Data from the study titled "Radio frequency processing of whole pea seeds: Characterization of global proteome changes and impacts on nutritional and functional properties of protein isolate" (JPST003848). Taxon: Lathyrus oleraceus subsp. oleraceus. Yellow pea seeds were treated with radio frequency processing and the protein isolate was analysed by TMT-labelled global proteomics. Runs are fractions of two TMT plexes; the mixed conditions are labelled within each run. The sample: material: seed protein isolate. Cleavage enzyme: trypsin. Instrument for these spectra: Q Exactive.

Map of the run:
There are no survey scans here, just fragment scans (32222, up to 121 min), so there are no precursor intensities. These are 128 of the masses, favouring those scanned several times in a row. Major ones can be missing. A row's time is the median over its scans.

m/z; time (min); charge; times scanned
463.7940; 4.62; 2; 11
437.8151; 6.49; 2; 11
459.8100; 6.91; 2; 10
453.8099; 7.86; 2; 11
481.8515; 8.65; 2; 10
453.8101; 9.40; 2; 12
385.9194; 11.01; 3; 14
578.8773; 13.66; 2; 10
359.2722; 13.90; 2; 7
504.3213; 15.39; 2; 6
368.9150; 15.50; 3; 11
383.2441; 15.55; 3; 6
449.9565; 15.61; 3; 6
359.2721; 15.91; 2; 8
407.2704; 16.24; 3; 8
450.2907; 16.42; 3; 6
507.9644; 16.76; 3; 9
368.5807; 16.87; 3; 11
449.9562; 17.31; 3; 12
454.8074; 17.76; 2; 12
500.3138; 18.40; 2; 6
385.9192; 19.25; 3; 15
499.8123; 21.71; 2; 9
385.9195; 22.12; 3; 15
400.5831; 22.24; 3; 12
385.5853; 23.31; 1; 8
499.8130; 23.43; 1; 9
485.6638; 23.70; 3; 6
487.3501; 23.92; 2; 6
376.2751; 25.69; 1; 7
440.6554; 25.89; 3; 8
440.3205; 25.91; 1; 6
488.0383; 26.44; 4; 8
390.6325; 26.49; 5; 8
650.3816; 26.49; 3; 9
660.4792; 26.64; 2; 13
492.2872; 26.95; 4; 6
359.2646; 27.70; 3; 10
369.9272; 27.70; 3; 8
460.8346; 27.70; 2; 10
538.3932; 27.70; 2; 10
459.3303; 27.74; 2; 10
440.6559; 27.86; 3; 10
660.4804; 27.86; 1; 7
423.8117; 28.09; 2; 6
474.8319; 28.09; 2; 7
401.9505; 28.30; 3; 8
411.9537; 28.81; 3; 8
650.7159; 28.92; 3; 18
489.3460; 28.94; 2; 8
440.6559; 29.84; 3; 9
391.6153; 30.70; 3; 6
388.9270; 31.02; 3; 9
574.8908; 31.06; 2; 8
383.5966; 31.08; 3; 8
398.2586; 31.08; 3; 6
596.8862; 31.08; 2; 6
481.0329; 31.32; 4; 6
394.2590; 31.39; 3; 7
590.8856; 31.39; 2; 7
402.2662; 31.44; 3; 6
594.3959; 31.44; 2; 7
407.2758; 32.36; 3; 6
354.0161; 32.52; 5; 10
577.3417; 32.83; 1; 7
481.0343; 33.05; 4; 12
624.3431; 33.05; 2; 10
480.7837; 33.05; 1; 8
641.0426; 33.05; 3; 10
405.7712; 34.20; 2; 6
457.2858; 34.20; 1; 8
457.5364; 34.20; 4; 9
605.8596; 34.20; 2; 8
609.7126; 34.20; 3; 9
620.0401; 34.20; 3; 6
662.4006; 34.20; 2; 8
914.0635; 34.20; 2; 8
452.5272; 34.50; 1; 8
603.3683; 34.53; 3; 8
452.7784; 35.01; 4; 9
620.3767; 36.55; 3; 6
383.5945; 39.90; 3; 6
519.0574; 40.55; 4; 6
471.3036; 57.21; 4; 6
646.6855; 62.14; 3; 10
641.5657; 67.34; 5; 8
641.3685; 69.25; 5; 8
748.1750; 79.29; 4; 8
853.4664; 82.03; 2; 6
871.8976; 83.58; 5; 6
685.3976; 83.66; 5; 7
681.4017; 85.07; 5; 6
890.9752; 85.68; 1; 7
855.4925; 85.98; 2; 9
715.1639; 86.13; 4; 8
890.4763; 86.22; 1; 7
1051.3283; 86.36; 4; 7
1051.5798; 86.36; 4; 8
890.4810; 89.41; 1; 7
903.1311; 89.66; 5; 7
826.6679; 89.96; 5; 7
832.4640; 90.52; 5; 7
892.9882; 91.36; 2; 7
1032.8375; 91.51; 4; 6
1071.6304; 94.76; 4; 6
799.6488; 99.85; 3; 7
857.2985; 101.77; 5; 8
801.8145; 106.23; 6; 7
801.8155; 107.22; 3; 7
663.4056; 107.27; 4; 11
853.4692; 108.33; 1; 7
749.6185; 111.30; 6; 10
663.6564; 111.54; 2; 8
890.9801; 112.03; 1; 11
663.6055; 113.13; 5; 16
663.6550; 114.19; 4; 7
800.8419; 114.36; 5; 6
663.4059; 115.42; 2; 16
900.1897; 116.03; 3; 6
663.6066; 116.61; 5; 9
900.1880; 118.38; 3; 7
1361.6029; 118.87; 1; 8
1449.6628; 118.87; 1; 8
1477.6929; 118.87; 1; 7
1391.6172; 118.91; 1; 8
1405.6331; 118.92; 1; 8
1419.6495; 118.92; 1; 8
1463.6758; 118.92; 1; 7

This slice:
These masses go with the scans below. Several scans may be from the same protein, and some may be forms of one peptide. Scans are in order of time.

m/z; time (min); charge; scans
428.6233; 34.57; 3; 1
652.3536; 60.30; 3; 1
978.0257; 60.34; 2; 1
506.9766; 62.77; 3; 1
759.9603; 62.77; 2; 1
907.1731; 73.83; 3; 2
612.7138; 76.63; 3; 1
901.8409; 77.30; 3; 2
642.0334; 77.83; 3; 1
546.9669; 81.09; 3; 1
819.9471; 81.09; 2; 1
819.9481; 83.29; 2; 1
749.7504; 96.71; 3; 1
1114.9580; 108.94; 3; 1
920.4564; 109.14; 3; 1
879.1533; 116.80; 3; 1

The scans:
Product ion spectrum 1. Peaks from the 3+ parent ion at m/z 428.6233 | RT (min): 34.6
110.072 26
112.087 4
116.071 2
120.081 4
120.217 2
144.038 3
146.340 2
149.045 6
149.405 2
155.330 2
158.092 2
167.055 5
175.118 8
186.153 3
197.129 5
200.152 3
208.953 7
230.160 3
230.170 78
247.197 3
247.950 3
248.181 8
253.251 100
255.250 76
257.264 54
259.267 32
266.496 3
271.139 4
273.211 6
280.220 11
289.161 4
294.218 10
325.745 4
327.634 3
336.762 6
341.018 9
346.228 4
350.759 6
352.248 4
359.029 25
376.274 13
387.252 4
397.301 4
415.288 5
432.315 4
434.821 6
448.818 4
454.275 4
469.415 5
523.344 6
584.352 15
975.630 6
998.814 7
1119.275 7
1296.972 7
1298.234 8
Candidates, best first:
#1 (tmt)-K(tmt)IPVVNR 0.80
Annotated peaks: 175.118 (y1 +R), 289.161 (y2 +N), 584.352 (y5 +PVV), 294.218 (b1++ +(tmt)-K(tmt)), 350.759 (b2++ +I), 448.818 (b4++ +PV), 158.092 (y1-NH3), 112.087 (immonium R-NH3), 230.170 (intact tag)

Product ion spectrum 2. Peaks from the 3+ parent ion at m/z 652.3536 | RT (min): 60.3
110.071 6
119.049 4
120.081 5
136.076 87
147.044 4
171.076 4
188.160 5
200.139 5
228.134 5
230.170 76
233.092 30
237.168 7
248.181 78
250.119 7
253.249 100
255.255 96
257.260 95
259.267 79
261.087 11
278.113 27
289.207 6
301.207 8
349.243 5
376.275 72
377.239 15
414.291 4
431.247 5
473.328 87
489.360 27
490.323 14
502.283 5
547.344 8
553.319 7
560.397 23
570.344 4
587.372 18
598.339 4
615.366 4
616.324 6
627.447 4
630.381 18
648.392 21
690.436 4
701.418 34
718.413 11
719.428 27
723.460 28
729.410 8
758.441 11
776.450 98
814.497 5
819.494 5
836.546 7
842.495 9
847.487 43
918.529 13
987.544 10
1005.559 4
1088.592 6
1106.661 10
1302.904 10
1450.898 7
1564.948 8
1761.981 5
Candidates, best first:
#1 (tmt)-FIGTAGAASTMMNPK(tmt) 0.99
Annotated peaks: 376.275 (y1 +K(tmt)), 473.328 (y2 +P), 237.168 (y2++), 587.372 (y3 +N), 718.413 (y4 +M), 377.239 (b1 +(tmt)-F), 490.323 (b2 +I), 547.344 (b3 +G), 648.392 (b4 +T), 719.428 (b5 +A), 776.450 (b6 +G), 847.487 (b7 +A), 918.529 (b8 +A), 1005.559 (b9 +S), 570.344 (y3-NH3), 630.381 (b4-H2O), 701.418 (b5-H2O), 758.441 (b6-H2O), 987.544 (b9-H2O), 1088.592 (b10-H2O), 349.243 (a1), 819.494 (a7), 120.081 (immonium F), 230.170 (intact tag)

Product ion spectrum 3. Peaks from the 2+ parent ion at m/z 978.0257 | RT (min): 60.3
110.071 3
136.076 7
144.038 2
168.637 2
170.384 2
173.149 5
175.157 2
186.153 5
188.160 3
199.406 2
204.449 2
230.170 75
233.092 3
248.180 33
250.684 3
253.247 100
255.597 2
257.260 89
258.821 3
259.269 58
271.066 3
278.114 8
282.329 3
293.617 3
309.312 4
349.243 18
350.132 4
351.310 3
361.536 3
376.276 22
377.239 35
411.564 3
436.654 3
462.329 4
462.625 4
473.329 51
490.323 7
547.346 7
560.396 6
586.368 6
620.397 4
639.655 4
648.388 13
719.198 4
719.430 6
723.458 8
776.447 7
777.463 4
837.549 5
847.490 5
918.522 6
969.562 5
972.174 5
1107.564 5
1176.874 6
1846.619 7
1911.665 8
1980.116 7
Same neutral mass as scan 2, at another charge and at about the same time. The peaks in common include scan 2's b3, b4, b5, b6, b7, b8, y1 and y2.
Candidates, best first:
#1 (tmt)-FIGTAGAASTMMNPK(tmt) 0.99
Annotated peaks: 376.276 (y1 +K(tmt)), 473.329 (y2 +P), 377.239 (b1 +(tmt)-F), 490.323 (b2 +I), 547.346 (b3 +G), 648.388 (b4 +T), 719.430 (b5 +A), 776.447 (b6 +G), 847.490 (b7 +A), 918.522 (b8 +A), 349.243 (a1), 462.329 (a2), 620.397 (a4), 230.170 (intact tag)

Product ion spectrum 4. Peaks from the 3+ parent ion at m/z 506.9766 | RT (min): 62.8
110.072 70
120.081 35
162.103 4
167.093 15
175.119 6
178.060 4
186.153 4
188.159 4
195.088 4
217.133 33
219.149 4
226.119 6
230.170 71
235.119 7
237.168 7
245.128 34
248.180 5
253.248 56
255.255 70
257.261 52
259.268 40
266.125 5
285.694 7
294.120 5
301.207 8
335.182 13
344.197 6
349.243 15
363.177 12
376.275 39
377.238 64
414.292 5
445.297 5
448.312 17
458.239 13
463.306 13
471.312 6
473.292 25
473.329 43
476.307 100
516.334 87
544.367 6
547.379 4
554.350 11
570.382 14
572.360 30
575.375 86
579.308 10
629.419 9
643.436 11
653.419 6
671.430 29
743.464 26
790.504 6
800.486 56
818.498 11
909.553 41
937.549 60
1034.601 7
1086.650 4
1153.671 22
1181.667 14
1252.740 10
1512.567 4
Candidates, best first:
#1 (tmt)-AIGTVFMPPK(tmt) 0.99
Annotated peaks: 376.275 (y1 +K(tmt)), 473.329 (y2 +P), 237.168 (y2++), 570.382 (y3 +P), 285.694 (y3++), 301.207 (b1 +(tmt)-A), 414.292 (b2 +I), 471.312 (b3 +G), 572.360 (b4 +T), 671.430 (b5 +V), 818.498 (b6 +F), 554.350 (b4-H2O), 653.419 (b5-H2O), 800.486 (b6-H2O), 544.367 (a4), 643.436 (a5), 790.504 (a6), 120.081 (immonium F), 230.170 (intact tag)

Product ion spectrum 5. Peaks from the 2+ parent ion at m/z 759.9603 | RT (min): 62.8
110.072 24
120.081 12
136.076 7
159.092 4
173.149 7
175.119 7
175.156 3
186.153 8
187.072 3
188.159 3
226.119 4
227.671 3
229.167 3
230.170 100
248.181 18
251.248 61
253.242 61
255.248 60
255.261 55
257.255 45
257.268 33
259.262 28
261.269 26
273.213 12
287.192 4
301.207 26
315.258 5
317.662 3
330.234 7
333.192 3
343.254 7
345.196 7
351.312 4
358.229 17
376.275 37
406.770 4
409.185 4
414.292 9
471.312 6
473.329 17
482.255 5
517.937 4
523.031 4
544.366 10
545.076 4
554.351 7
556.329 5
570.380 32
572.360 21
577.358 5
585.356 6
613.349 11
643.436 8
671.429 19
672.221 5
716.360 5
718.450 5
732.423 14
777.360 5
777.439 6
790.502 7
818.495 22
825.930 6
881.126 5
Same neutral mass as scan 4, at another charge and at about the same time. Shared peaks include that scan's b2, b3, b4, b5, b6, y1, y2 and y3.
Candidates, best first:
#1 (tmt)-AIGTVFMPPK(tmt) 0.99
Annotated peaks: 376.275 (y1 +K(tmt)), 473.329 (y2 +P), 570.380 (y3 +P), 301.207 (b1 +(tmt)-A), 414.292 (b2 +I), 471.312 (b3 +G), 572.360 (b4 +T), 671.429 (b5 +V), 818.495 (b6 +F), 554.351 (b4-H2O), 273.213 (a1), 544.366 (a4), 643.436 (a5), 790.502 (a6), 120.081 (immonium F), 230.170 (intact tag)

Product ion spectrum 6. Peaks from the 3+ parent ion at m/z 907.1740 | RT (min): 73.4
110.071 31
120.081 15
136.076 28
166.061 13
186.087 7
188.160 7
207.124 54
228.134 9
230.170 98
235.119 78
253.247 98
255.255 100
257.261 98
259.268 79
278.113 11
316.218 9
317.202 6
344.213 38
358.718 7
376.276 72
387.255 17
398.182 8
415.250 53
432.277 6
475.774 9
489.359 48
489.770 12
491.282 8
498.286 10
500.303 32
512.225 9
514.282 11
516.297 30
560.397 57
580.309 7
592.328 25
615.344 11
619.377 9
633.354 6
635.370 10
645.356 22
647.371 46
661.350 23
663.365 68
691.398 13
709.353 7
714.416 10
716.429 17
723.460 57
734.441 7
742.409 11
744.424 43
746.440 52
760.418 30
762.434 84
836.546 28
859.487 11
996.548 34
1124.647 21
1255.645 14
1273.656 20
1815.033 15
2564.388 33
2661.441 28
Candidates, best first:
#1 (tmt)-NAM(ox)VVPHYNLNANSIIYALK(tmt) 0.25
#2 (tmt)-NAMVVPH(ox)YNLNANSIIYALK(tmt) 0.10
#3 (tmt)-NAMVVP(ox)HYNLNANSIIYALK(tmt) 0.05
Annotated peaks for the first candidate: 376.276 (y1 +K(tmt)), 489.359 (y2 +L), 560.397 (y3 +A), 723.460 (y4 +Y), 836.546 (y5 +I), 344.213 (b1 +(tmt)-N), 415.250 (b2 +A), 661.350 (b4 +M(ox)V), 760.418 (b5 +V), 716.429 (y11-NH3++), 498.286 (b3-CH4SO), 742.409 (b5-H2O), 316.218 (a1), 387.255 (a2), 398.182 (internal-PHY), 512.225 (internal-PHYN), 110.071 (immonium H), 136.076 (immonium Y), 230.170 (intact tag)

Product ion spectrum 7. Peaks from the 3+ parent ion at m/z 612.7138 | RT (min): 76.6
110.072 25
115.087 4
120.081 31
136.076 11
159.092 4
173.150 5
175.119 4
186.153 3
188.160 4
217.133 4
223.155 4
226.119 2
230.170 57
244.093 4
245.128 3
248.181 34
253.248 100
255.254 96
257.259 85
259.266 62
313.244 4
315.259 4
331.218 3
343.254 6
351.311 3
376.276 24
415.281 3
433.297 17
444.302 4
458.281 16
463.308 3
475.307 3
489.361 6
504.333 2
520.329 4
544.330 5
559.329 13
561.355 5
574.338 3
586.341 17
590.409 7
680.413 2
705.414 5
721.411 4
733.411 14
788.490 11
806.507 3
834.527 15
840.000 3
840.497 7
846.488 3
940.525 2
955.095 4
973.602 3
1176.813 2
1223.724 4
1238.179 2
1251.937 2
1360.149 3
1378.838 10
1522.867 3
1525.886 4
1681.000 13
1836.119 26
Candidates, best first:
#1 (tmt)-IDQFLRPFTLK(tmt) 0.99
Annotated peaks: 376.276 (y1 +K(tmt)), 489.361 (y2 +L), 590.409 (y3 +T), 834.527 (y5 +PF), 1378.838 (y9), 343.254 (b1 +(tmt)-I), 458.281 (b2 +D), 586.341 (b3 +Q), 733.411 (b4 +F), 846.488 (b5 +L), 973.602 (y6-NH3), 315.259 (a1), 705.414 (a4), 1836.119 (prec), 120.081 (immonium F), 230.170 (intact tag)

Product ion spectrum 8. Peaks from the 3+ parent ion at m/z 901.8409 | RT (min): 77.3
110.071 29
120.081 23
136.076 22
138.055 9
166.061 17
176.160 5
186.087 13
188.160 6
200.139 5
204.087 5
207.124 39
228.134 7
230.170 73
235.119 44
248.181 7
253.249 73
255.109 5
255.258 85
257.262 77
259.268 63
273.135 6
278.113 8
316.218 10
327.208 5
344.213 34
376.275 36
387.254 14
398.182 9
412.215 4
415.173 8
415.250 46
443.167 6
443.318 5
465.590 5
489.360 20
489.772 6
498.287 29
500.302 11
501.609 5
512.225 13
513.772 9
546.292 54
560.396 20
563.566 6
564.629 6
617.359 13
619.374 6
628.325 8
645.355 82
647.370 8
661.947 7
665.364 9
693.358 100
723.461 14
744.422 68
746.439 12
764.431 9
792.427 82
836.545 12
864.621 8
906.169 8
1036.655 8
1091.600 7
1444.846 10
Candidates, best first:
#1 (tmt)-NAMVVPHYNLNANSIIYALK(tmt) 0.75
Annotated peaks: 376.275 (y1 +K(tmt)), 489.360 (y2 +L), 560.396 (y3 +A), 723.461 (y4 +Y), 836.545 (y5 +I), 1036.655 (y7 +SI), 344.213 (b1 +(tmt)-N), 415.250 (b2 +A), 546.292 (b3 +M), 645.355 (b4 +V), 744.422 (b5 +V), 489.772 (b7++ +PH), 628.325 (b9++ +YN), 316.218 (a1), 387.254 (a2), 617.359 (a4), 398.182 (internal-PHY), 415.173 (internal-HYN), 512.225 (internal-PHYN), 110.071 (immonium H), 136.076 (immonium Y), 230.170 (intact tag)

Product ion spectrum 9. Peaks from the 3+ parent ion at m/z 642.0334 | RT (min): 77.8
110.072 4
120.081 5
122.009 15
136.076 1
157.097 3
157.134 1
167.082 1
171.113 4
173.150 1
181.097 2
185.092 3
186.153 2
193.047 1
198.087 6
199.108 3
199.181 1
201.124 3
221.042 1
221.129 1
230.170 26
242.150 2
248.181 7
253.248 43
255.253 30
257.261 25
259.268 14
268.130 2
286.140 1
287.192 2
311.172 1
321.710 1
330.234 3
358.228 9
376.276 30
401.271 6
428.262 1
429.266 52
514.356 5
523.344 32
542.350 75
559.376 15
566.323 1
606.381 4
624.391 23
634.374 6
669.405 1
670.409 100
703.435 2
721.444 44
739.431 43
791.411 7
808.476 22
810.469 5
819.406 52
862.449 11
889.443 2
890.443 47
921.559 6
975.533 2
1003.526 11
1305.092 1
Candidates, best first:
#1 [+229.1629]-GAALQC[+45.9877]AILSPTFK[+229.1629] 0.90
Annotated peaks: 376.276 (y1 +K[+229.1629]), 523.344 (y2 +F), 624.391 (y3 +T), 721.444 (y4 +P), 808.476 (y5 +S), 921.559 (y6 +L), 287.192 (b1 +[+229.1629]-G), 358.228 (b2 +A), 429.266 (b3 +A), 542.350 (b4 +L), 670.409 (b5 +Q), 819.406 (b6 +C[+45.9877]), 890.443 (b7 +A), 1003.526 (b8 +I), 606.381 (y3-H2O), 703.435 (y4-H2O), 330.234 (a2), 401.271 (a3), 514.356 (a4), 791.411 (a6), 862.449 (a7), 975.533 (a8), 157.097 (internal-SP-CO), 167.082 (internal-SP-H2O), 171.113 (internal-PT-CO), 181.097 (internal-PT-H2O), 185.092 (internal-SP), 193.047 (internal-C[+45.9877]A-CO), 199.108 (internal-PT), 201.124 (internal-LS), 221.042 (internal-C[+45.9877]A), 242.150 (internal-LQ), 268.130 (internal-SPT-H2O), 286.140 (internal-SPT), 120.081 (immonium F), 230.170 (intact tag)

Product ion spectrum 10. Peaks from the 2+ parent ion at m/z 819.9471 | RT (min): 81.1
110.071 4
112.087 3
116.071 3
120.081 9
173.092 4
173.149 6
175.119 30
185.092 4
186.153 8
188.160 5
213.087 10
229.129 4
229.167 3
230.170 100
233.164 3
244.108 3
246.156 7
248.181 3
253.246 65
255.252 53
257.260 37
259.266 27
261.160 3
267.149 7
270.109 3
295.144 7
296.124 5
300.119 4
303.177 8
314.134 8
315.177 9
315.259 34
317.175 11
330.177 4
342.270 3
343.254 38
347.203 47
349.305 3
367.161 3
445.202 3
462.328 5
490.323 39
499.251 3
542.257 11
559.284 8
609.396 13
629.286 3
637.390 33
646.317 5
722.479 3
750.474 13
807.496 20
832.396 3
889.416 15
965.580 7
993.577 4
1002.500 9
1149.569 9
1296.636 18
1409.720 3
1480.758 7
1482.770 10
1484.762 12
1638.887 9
Candidates, best first:
#1 (tmt)-IFFIGWSPDTAR 0.99
Annotated peaks: 175.119 (y1 +R), 246.156 (y2 +A), 347.203 (y3 +T), 559.284 (y5 +PD), 646.317 (y6 +S), 832.396 (y7 +W), 889.416 (y8 +G), 1002.500 (y9 +I), 1149.569 (y10 +F), 1296.636 (y11 +F), 343.254 (b1 +(tmt)-I), 490.323 (b2 +F), 637.390 (b3 +F), 750.474 (b4 +I), 807.496 (b5 +G), 993.577 (b6 +W), 229.129 (y2-NH3), 330.177 (y3-NH3), 445.202 (y4-NH3), 542.257 (y5-NH3), 629.286 (y6-NH3), 315.259 (a1), 462.328 (a2), 609.396 (a3), 722.479 (a4), 965.580 (a6), 1638.887 (prec), 173.092 (internal-TA), 185.092 (internal-SP), 213.087 (internal-PD), 233.164 (internal-FI-CO), 244.108 (internal-GW), 261.160 (internal-FI), 267.149 (internal-FF-CO), 295.144 (internal-FF), 296.124 (internal-PDT-H2O), 300.119 (internal-SPD), 314.134 (internal-PDT), 112.087 (immonium R-NH3), 120.081 (immonium F), 230.170 (intact tag)

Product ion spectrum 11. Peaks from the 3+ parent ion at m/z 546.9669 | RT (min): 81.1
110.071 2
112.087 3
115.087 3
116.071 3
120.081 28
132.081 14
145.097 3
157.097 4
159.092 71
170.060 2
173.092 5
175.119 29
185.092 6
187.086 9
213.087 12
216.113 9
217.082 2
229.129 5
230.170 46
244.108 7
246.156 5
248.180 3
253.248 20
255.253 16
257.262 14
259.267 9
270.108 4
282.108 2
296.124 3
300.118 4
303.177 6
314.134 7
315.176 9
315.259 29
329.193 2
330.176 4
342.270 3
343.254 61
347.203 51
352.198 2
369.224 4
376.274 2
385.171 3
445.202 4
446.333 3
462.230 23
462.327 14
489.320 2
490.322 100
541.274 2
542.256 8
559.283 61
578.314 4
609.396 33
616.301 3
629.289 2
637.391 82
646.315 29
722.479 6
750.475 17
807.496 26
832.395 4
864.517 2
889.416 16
The same neutral mass as scan 10, in a different charge state and at about the same time. The peaks in common include that scan's b5, y1, y2, y3, y5, y6, y7 and y8.
Candidates, best first:
#1 (tmt)-IFFIGWSPDTAR 0.99
Annotated peaks: 175.119 (y1 +R), 246.156 (y2 +A), 347.203 (y3 +T), 462.230 (y4 +D), 559.283 (y5 +P), 646.315 (y6 +S), 832.395 (y7 +W), 889.416 (y8 +G), 343.254 (b1 +(tmt)-I), 490.322 (b2 +F), 637.391 (b3 +F), 750.475 (b4 +I), 807.496 (b5 +G), 229.129 (y2-NH3), 329.193 (y3-H2O), 330.176 (y3-NH3), 445.202 (y4-NH3), 541.274 (y5-H2O), 542.256 (y5-NH3), 629.289 (y6-NH3), 315.259 (a1), 462.327 (a2), 609.396 (a3), 722.479 (a4), 145.097 (internal-TA-CO), 157.097 (internal-SP-CO), 173.092 (internal-TA), 185.092 (internal-SP), 213.087 (internal-PD), 216.113 (internal-GW-CO), 217.082 (internal-DT), 244.108 (internal-GW), 282.108 (internal-SPD-H2O), 296.124 (internal-PDT-H2O), 300.118 (internal-SPD), 314.134 (internal-PDT), 385.171 (internal-PDTA), 112.087 (immonium R-NH3), 120.081 (immonium F), 159.092 (immonium W), 230.170 (intact tag)

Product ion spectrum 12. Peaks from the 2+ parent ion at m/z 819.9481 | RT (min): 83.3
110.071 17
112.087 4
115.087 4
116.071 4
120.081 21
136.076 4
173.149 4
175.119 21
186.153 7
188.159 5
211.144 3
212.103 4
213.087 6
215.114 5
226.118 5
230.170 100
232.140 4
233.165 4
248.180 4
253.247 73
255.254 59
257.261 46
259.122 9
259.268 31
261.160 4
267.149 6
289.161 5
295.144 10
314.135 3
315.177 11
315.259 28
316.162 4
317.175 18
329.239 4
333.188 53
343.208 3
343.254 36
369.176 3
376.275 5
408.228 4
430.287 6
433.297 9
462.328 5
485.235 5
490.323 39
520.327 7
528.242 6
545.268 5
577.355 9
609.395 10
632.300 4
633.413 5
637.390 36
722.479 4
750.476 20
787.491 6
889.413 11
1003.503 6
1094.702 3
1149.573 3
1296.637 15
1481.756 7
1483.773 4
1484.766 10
Candidates, best first:
#1 (tmt)-IFFIAWSPDTGR 0.99
Annotated peaks: 175.119 (y1 +R), 232.140 (y2 +G), 333.188 (y3 +T), 545.268 (y5 +PD), 632.300 (y6 +S), 889.413 (y8 +AW), 1149.573 (y10 +FI), 1296.637 (y11 +F), 343.254 (b1 +(tmt)-I), 490.323 (b2 +F), 637.390 (b3 +F), 750.476 (b4 +I), 215.114 (y2-NH3), 315.177 (y3-H2O), 316.162 (y3-NH3), 528.242 (y5-NH3), 315.259 (a1), 462.328 (a2), 609.395 (a3), 722.479 (a4), 314.135 (internal-PDT), 408.228 (internal-FFI), 112.087 (immonium R-NH3), 120.081 (immonium F), 230.170 (intact tag)

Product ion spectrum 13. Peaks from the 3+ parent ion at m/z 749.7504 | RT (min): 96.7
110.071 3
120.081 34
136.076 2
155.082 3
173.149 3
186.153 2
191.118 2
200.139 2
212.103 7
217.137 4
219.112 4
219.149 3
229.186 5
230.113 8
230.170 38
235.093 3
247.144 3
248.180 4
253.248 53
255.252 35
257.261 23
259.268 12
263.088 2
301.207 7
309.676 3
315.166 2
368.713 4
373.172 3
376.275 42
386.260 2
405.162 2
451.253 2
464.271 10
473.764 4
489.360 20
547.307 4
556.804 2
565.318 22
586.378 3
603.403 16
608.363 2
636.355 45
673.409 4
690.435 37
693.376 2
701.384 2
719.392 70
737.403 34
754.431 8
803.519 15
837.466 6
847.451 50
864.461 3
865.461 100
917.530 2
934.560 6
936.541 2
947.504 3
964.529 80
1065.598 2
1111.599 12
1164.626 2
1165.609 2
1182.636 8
Candidates, best first:
#1 (tmt)-AYTATQVFAMMLSNLK(tmt) 0.99
Annotated peaks: 376.275 (y1 +K(tmt)), 489.360 (y2 +L), 603.403 (y3 +N), 690.435 (y4 +S), 803.519 (y5 +L), 934.560 (y6 +M), 1065.598 (y7 +M), 301.207 (b1 +(tmt)-A), 464.271 (b2 +Y), 565.318 (b3 +T), 636.355 (b4 +A), 737.403 (b5 +T), 865.461 (b6 +Q), 964.529 (b7 +V), 1111.599 (b8 +F), 1182.636 (b9 +A), 586.378 (y3-NH3), 673.409 (y4-NH3), 917.530 (y6-NH3), 547.307 (b3-H2O), 719.392 (b5-H2O), 847.451 (b6-H2O), 947.504 (b7-NH3), 1164.626 (b9-H2O), 1165.609 (b9-NH3), 608.363 (a4), 837.466 (a6), 936.541 (a7), 191.118 (internal-FA-CO), 212.103 (internal-TQ-H2O), 219.112 (internal-FA), 219.149 (internal-VF-CO), 230.113 (internal-TQ), 235.093 (internal-MM-CO), 247.144 (internal-VF), 263.088 (internal-MM), 315.166 (internal-LSN), 120.081 (immonium F), 136.076 (immonium Y), 230.170 (intact tag)

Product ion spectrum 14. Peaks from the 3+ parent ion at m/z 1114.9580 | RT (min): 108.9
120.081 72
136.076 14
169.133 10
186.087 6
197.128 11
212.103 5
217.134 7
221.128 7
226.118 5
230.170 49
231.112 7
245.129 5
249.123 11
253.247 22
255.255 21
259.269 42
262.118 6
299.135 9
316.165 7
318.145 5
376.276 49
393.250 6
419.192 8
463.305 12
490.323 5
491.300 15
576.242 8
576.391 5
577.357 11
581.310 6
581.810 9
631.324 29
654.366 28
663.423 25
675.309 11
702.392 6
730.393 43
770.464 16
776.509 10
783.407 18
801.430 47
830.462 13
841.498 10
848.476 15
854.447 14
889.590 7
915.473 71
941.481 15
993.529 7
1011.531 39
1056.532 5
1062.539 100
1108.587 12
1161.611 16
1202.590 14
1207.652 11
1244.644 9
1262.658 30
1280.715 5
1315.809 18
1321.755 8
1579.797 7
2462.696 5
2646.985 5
Candidates, best first:
#1 (tmt)-FISPSSYPVITFGPFASPTEVLISLSK(tmt) 0.99
Annotated peaks: 376.276 (y1 +K(tmt)), 463.305 (y2 +S), 576.391 (y3 +L), 663.423 (y4 +S), 776.509 (y5 +I), 889.590 (y6 +L), 1315.809 (y10), 490.323 (b2 +(tmt)-FI), 577.357 (b3 +S), 848.476 (b6 +PSS), 1011.531 (b7 +Y), 1108.587 (b8 +P), 1207.652 (b9 +V), 830.462 (b6-H2O), 993.529 (b7-H2O), 316.165 (internal-PFA), 120.081 (immonium F), 136.076 (immonium Y), 230.170 (intact tag)

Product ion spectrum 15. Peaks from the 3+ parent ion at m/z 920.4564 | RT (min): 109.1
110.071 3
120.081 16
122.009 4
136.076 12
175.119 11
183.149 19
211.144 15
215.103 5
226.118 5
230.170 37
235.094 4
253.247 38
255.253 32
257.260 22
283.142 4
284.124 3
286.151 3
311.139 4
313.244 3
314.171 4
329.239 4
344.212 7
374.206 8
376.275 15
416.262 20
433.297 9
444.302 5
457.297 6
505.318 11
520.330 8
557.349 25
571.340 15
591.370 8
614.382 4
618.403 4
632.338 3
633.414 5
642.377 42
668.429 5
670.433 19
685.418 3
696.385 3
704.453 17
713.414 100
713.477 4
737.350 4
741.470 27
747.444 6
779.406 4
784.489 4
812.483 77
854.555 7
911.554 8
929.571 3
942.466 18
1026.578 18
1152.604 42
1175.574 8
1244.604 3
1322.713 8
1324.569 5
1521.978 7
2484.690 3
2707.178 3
Candidates, best first:
#1 [+229.1629]-NLNAAVVDC[+45.9877]C[+45.9877]IGIPIYFTDLQR 0.90
Annotated peaks: 175.119 (y1 +R), 416.262 (y3 +LQ), 632.338 (y5 +TD), 779.406 (y6 +F), 942.466 (y7 +Y), 1152.604 (y9 +PI), 1322.713 (y11 +GI), 344.212 (b1 +[+229.1629]-N), 457.297 (b2 +L), 571.340 (b3 +N), 642.377 (b4 +A), 713.414 (b5 +A), 812.483 (b6 +V), 911.554 (b7 +V), 1026.578 (b8 +D), 1175.574 (b9 +C[+45.9877]), 1324.569 (b10 +C[+45.9877]), 286.151 (y2-NH3), 696.385 (b5-NH3), 614.382 (a4), 685.418 (a5), 784.489 (a6), 183.149 (internal-IP-CO), 211.144 (internal-IP), 215.103 (internal-VD), 283.142 (internal-YF-CO), 311.139 (internal-YF), 314.171 (internal-VVD), 374.206 (internal-PIY), 737.350 (internal-PIYFTD), 120.081 (immonium F), 136.076 (immonium Y), 230.170 (intact tag)

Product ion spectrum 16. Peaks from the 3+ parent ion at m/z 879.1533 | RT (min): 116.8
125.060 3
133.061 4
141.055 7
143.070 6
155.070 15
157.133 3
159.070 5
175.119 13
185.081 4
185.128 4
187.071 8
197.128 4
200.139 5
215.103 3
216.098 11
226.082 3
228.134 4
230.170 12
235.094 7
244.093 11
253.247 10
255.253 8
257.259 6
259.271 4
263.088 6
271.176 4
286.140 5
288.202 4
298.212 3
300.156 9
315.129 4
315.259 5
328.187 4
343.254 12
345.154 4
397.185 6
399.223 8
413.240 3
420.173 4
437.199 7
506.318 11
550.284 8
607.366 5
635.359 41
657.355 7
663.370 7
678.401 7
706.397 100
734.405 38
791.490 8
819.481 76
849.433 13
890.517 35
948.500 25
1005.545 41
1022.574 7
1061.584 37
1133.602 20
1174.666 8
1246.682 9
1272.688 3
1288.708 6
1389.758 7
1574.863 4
Candidates, best first:
#1 [+229.1629]-LYEALADQLTNIIVDAILC[+45.9877]IR 0.90
Annotated peaks: 175.119 (y1 +R), 288.202 (y2 +I), 437.199 (y3 +C[+45.9877]), 550.284 (y4 +L), 663.370 (y5 +I), 734.405 (y6 +A), 849.433 (y7 +D), 948.500 (y8 +V), 1061.584 (y9 +I), 1174.666 (y10 +I), 1288.708 (y11 +N), 1389.758 (y12 +T), 343.254 (b1 +[+229.1629]-L), 506.318 (b2 +Y), 635.359 (b3 +E), 706.397 (b4 +A), 819.481 (b5 +L), 890.517 (b6 +A), 1005.545 (b7 +D), 1133.602 (b8 +Q), 1246.682 (b9 +L), 1574.863 (b12 +TNI), 271.176 (y2-NH3), 420.173 (y3-NH3), 315.259 (a1), 607.366 (a3), 678.401 (a4), 791.490 (a5), 157.133 (internal-AL-CO), 185.128 (internal-AL), 187.071 (internal-AD), 200.139 (internal-NI-CO), 215.103 (internal-VD), 216.098 (internal-TN), 228.134 (internal-NI), 235.094 (internal-LC[+45.9877]-CO), 244.093 (internal-DQ), 263.088 (internal-LC[+45.9877]), 286.140 (internal-VDA), 298.212 (internal-AIL), 300.156 (internal-LAD), 315.129 (internal-ADQ), 328.187 (internal-IVD), 399.223 (internal-IVDA), 413.240 (internal-DAIL), 230.170 (intact tag)

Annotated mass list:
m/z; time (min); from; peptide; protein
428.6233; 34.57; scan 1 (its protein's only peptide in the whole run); (tmt)-K(tmt)IPVVNR (uncertain); Poly A polymerase head domain-containing protein (A0A9D5A6Z3), if the peptide is right (rests on one peptide)
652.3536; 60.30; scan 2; (tmt)-FIGTAGAASTMMNPK(tmt); Heat shock 70 kDa protein 14 (A0A9D4X5D0)
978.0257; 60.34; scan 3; (tmt)-FIGTAGAASTMMNPK(tmt); Heat shock 70 kDa protein 14 (A0A9D4X5D0)
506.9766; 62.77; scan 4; (tmt)-AIGTVFMPPK(tmt); Alpha-glucosidase (A0A9D4YGY1)
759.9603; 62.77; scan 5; (tmt)-AIGTVFMPPK(tmt); Alpha-glucosidase (A0A9D4YGY1)
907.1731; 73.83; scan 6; (tmt)-NAM(ox)VVPHYNLNANSIIYALK(tmt) (only a guess); -
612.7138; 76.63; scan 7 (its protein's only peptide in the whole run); (tmt)-IDQFLRPFTLK(tmt); SAP domain-containing protein (A0A9D4WN83) (rests on one peptide)
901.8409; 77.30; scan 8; (tmt)-NAMVVPHYNLNANSIIYALK(tmt) (uncertain); -
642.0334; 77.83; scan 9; [+229.1629]-GAALQC[+45.9877]AILSPTFK[+229.1629]; Heat shock 70 kDa protein 14 (A0A9D4X5D0)
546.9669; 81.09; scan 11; (tmt)-IFFIGWSPDTAR; Actin-depolymerizing factor 2 (A0A9D5BNR1)
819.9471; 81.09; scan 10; (tmt)-IFFIGWSPDTAR; Actin-depolymerizing factor 2 (A0A9D5BNR1)
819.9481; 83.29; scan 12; (tmt)-IFFIAWSPDTGR; a variant or close relative of Actin-depolymerizing factor 2 (A0A9D5BNR1)
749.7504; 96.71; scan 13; (tmt)-AYTATQVFAMMLSNLK(tmt); Heat shock 70 kDa protein 14 (A0A9D4X5D0)
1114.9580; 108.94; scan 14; (tmt)-FISPSSYPVITFGPFASPTEVLISLSK(tmt); Alpha-glucosidase (A0A9D4YGY1)
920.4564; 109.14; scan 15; [+229.1629]-NLNAAVVDC[+45.9877]C[+45.9877]IGIPIYFTDLQR; Heat shock 70 kDa protein 14 (A0A9D4X5D0)
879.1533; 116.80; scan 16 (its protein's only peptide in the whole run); [+229.1629]-LYEALADQLTNIIVDAILC[+45.9877]IR; T-complex protein 1 subunit zeta 2 (A0A9D4Y537) (rests on one peptide)

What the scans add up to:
- Scans 2, 3, 9, 13 and 15: 4 peptides of Heat shock 70 kDa protein 14 (KIW84_058227, A0A9D4X5D0). These scans cover residues 47-61, 111-126, 132-153 and 372-385 of its 865 residues.
- Scans 4, 5 and 14: 2 peptides of Alpha-glucosidase (KIW84_024144, A0A9D4YGY1). These scans cover residues 219-255 of its 1050 residues.
- Scans 10, 11 and 12: 2 peptides of Actin-depolymerizing factor 2 (KIW84_014675, A0A9D5BNR1) or of its close relatives.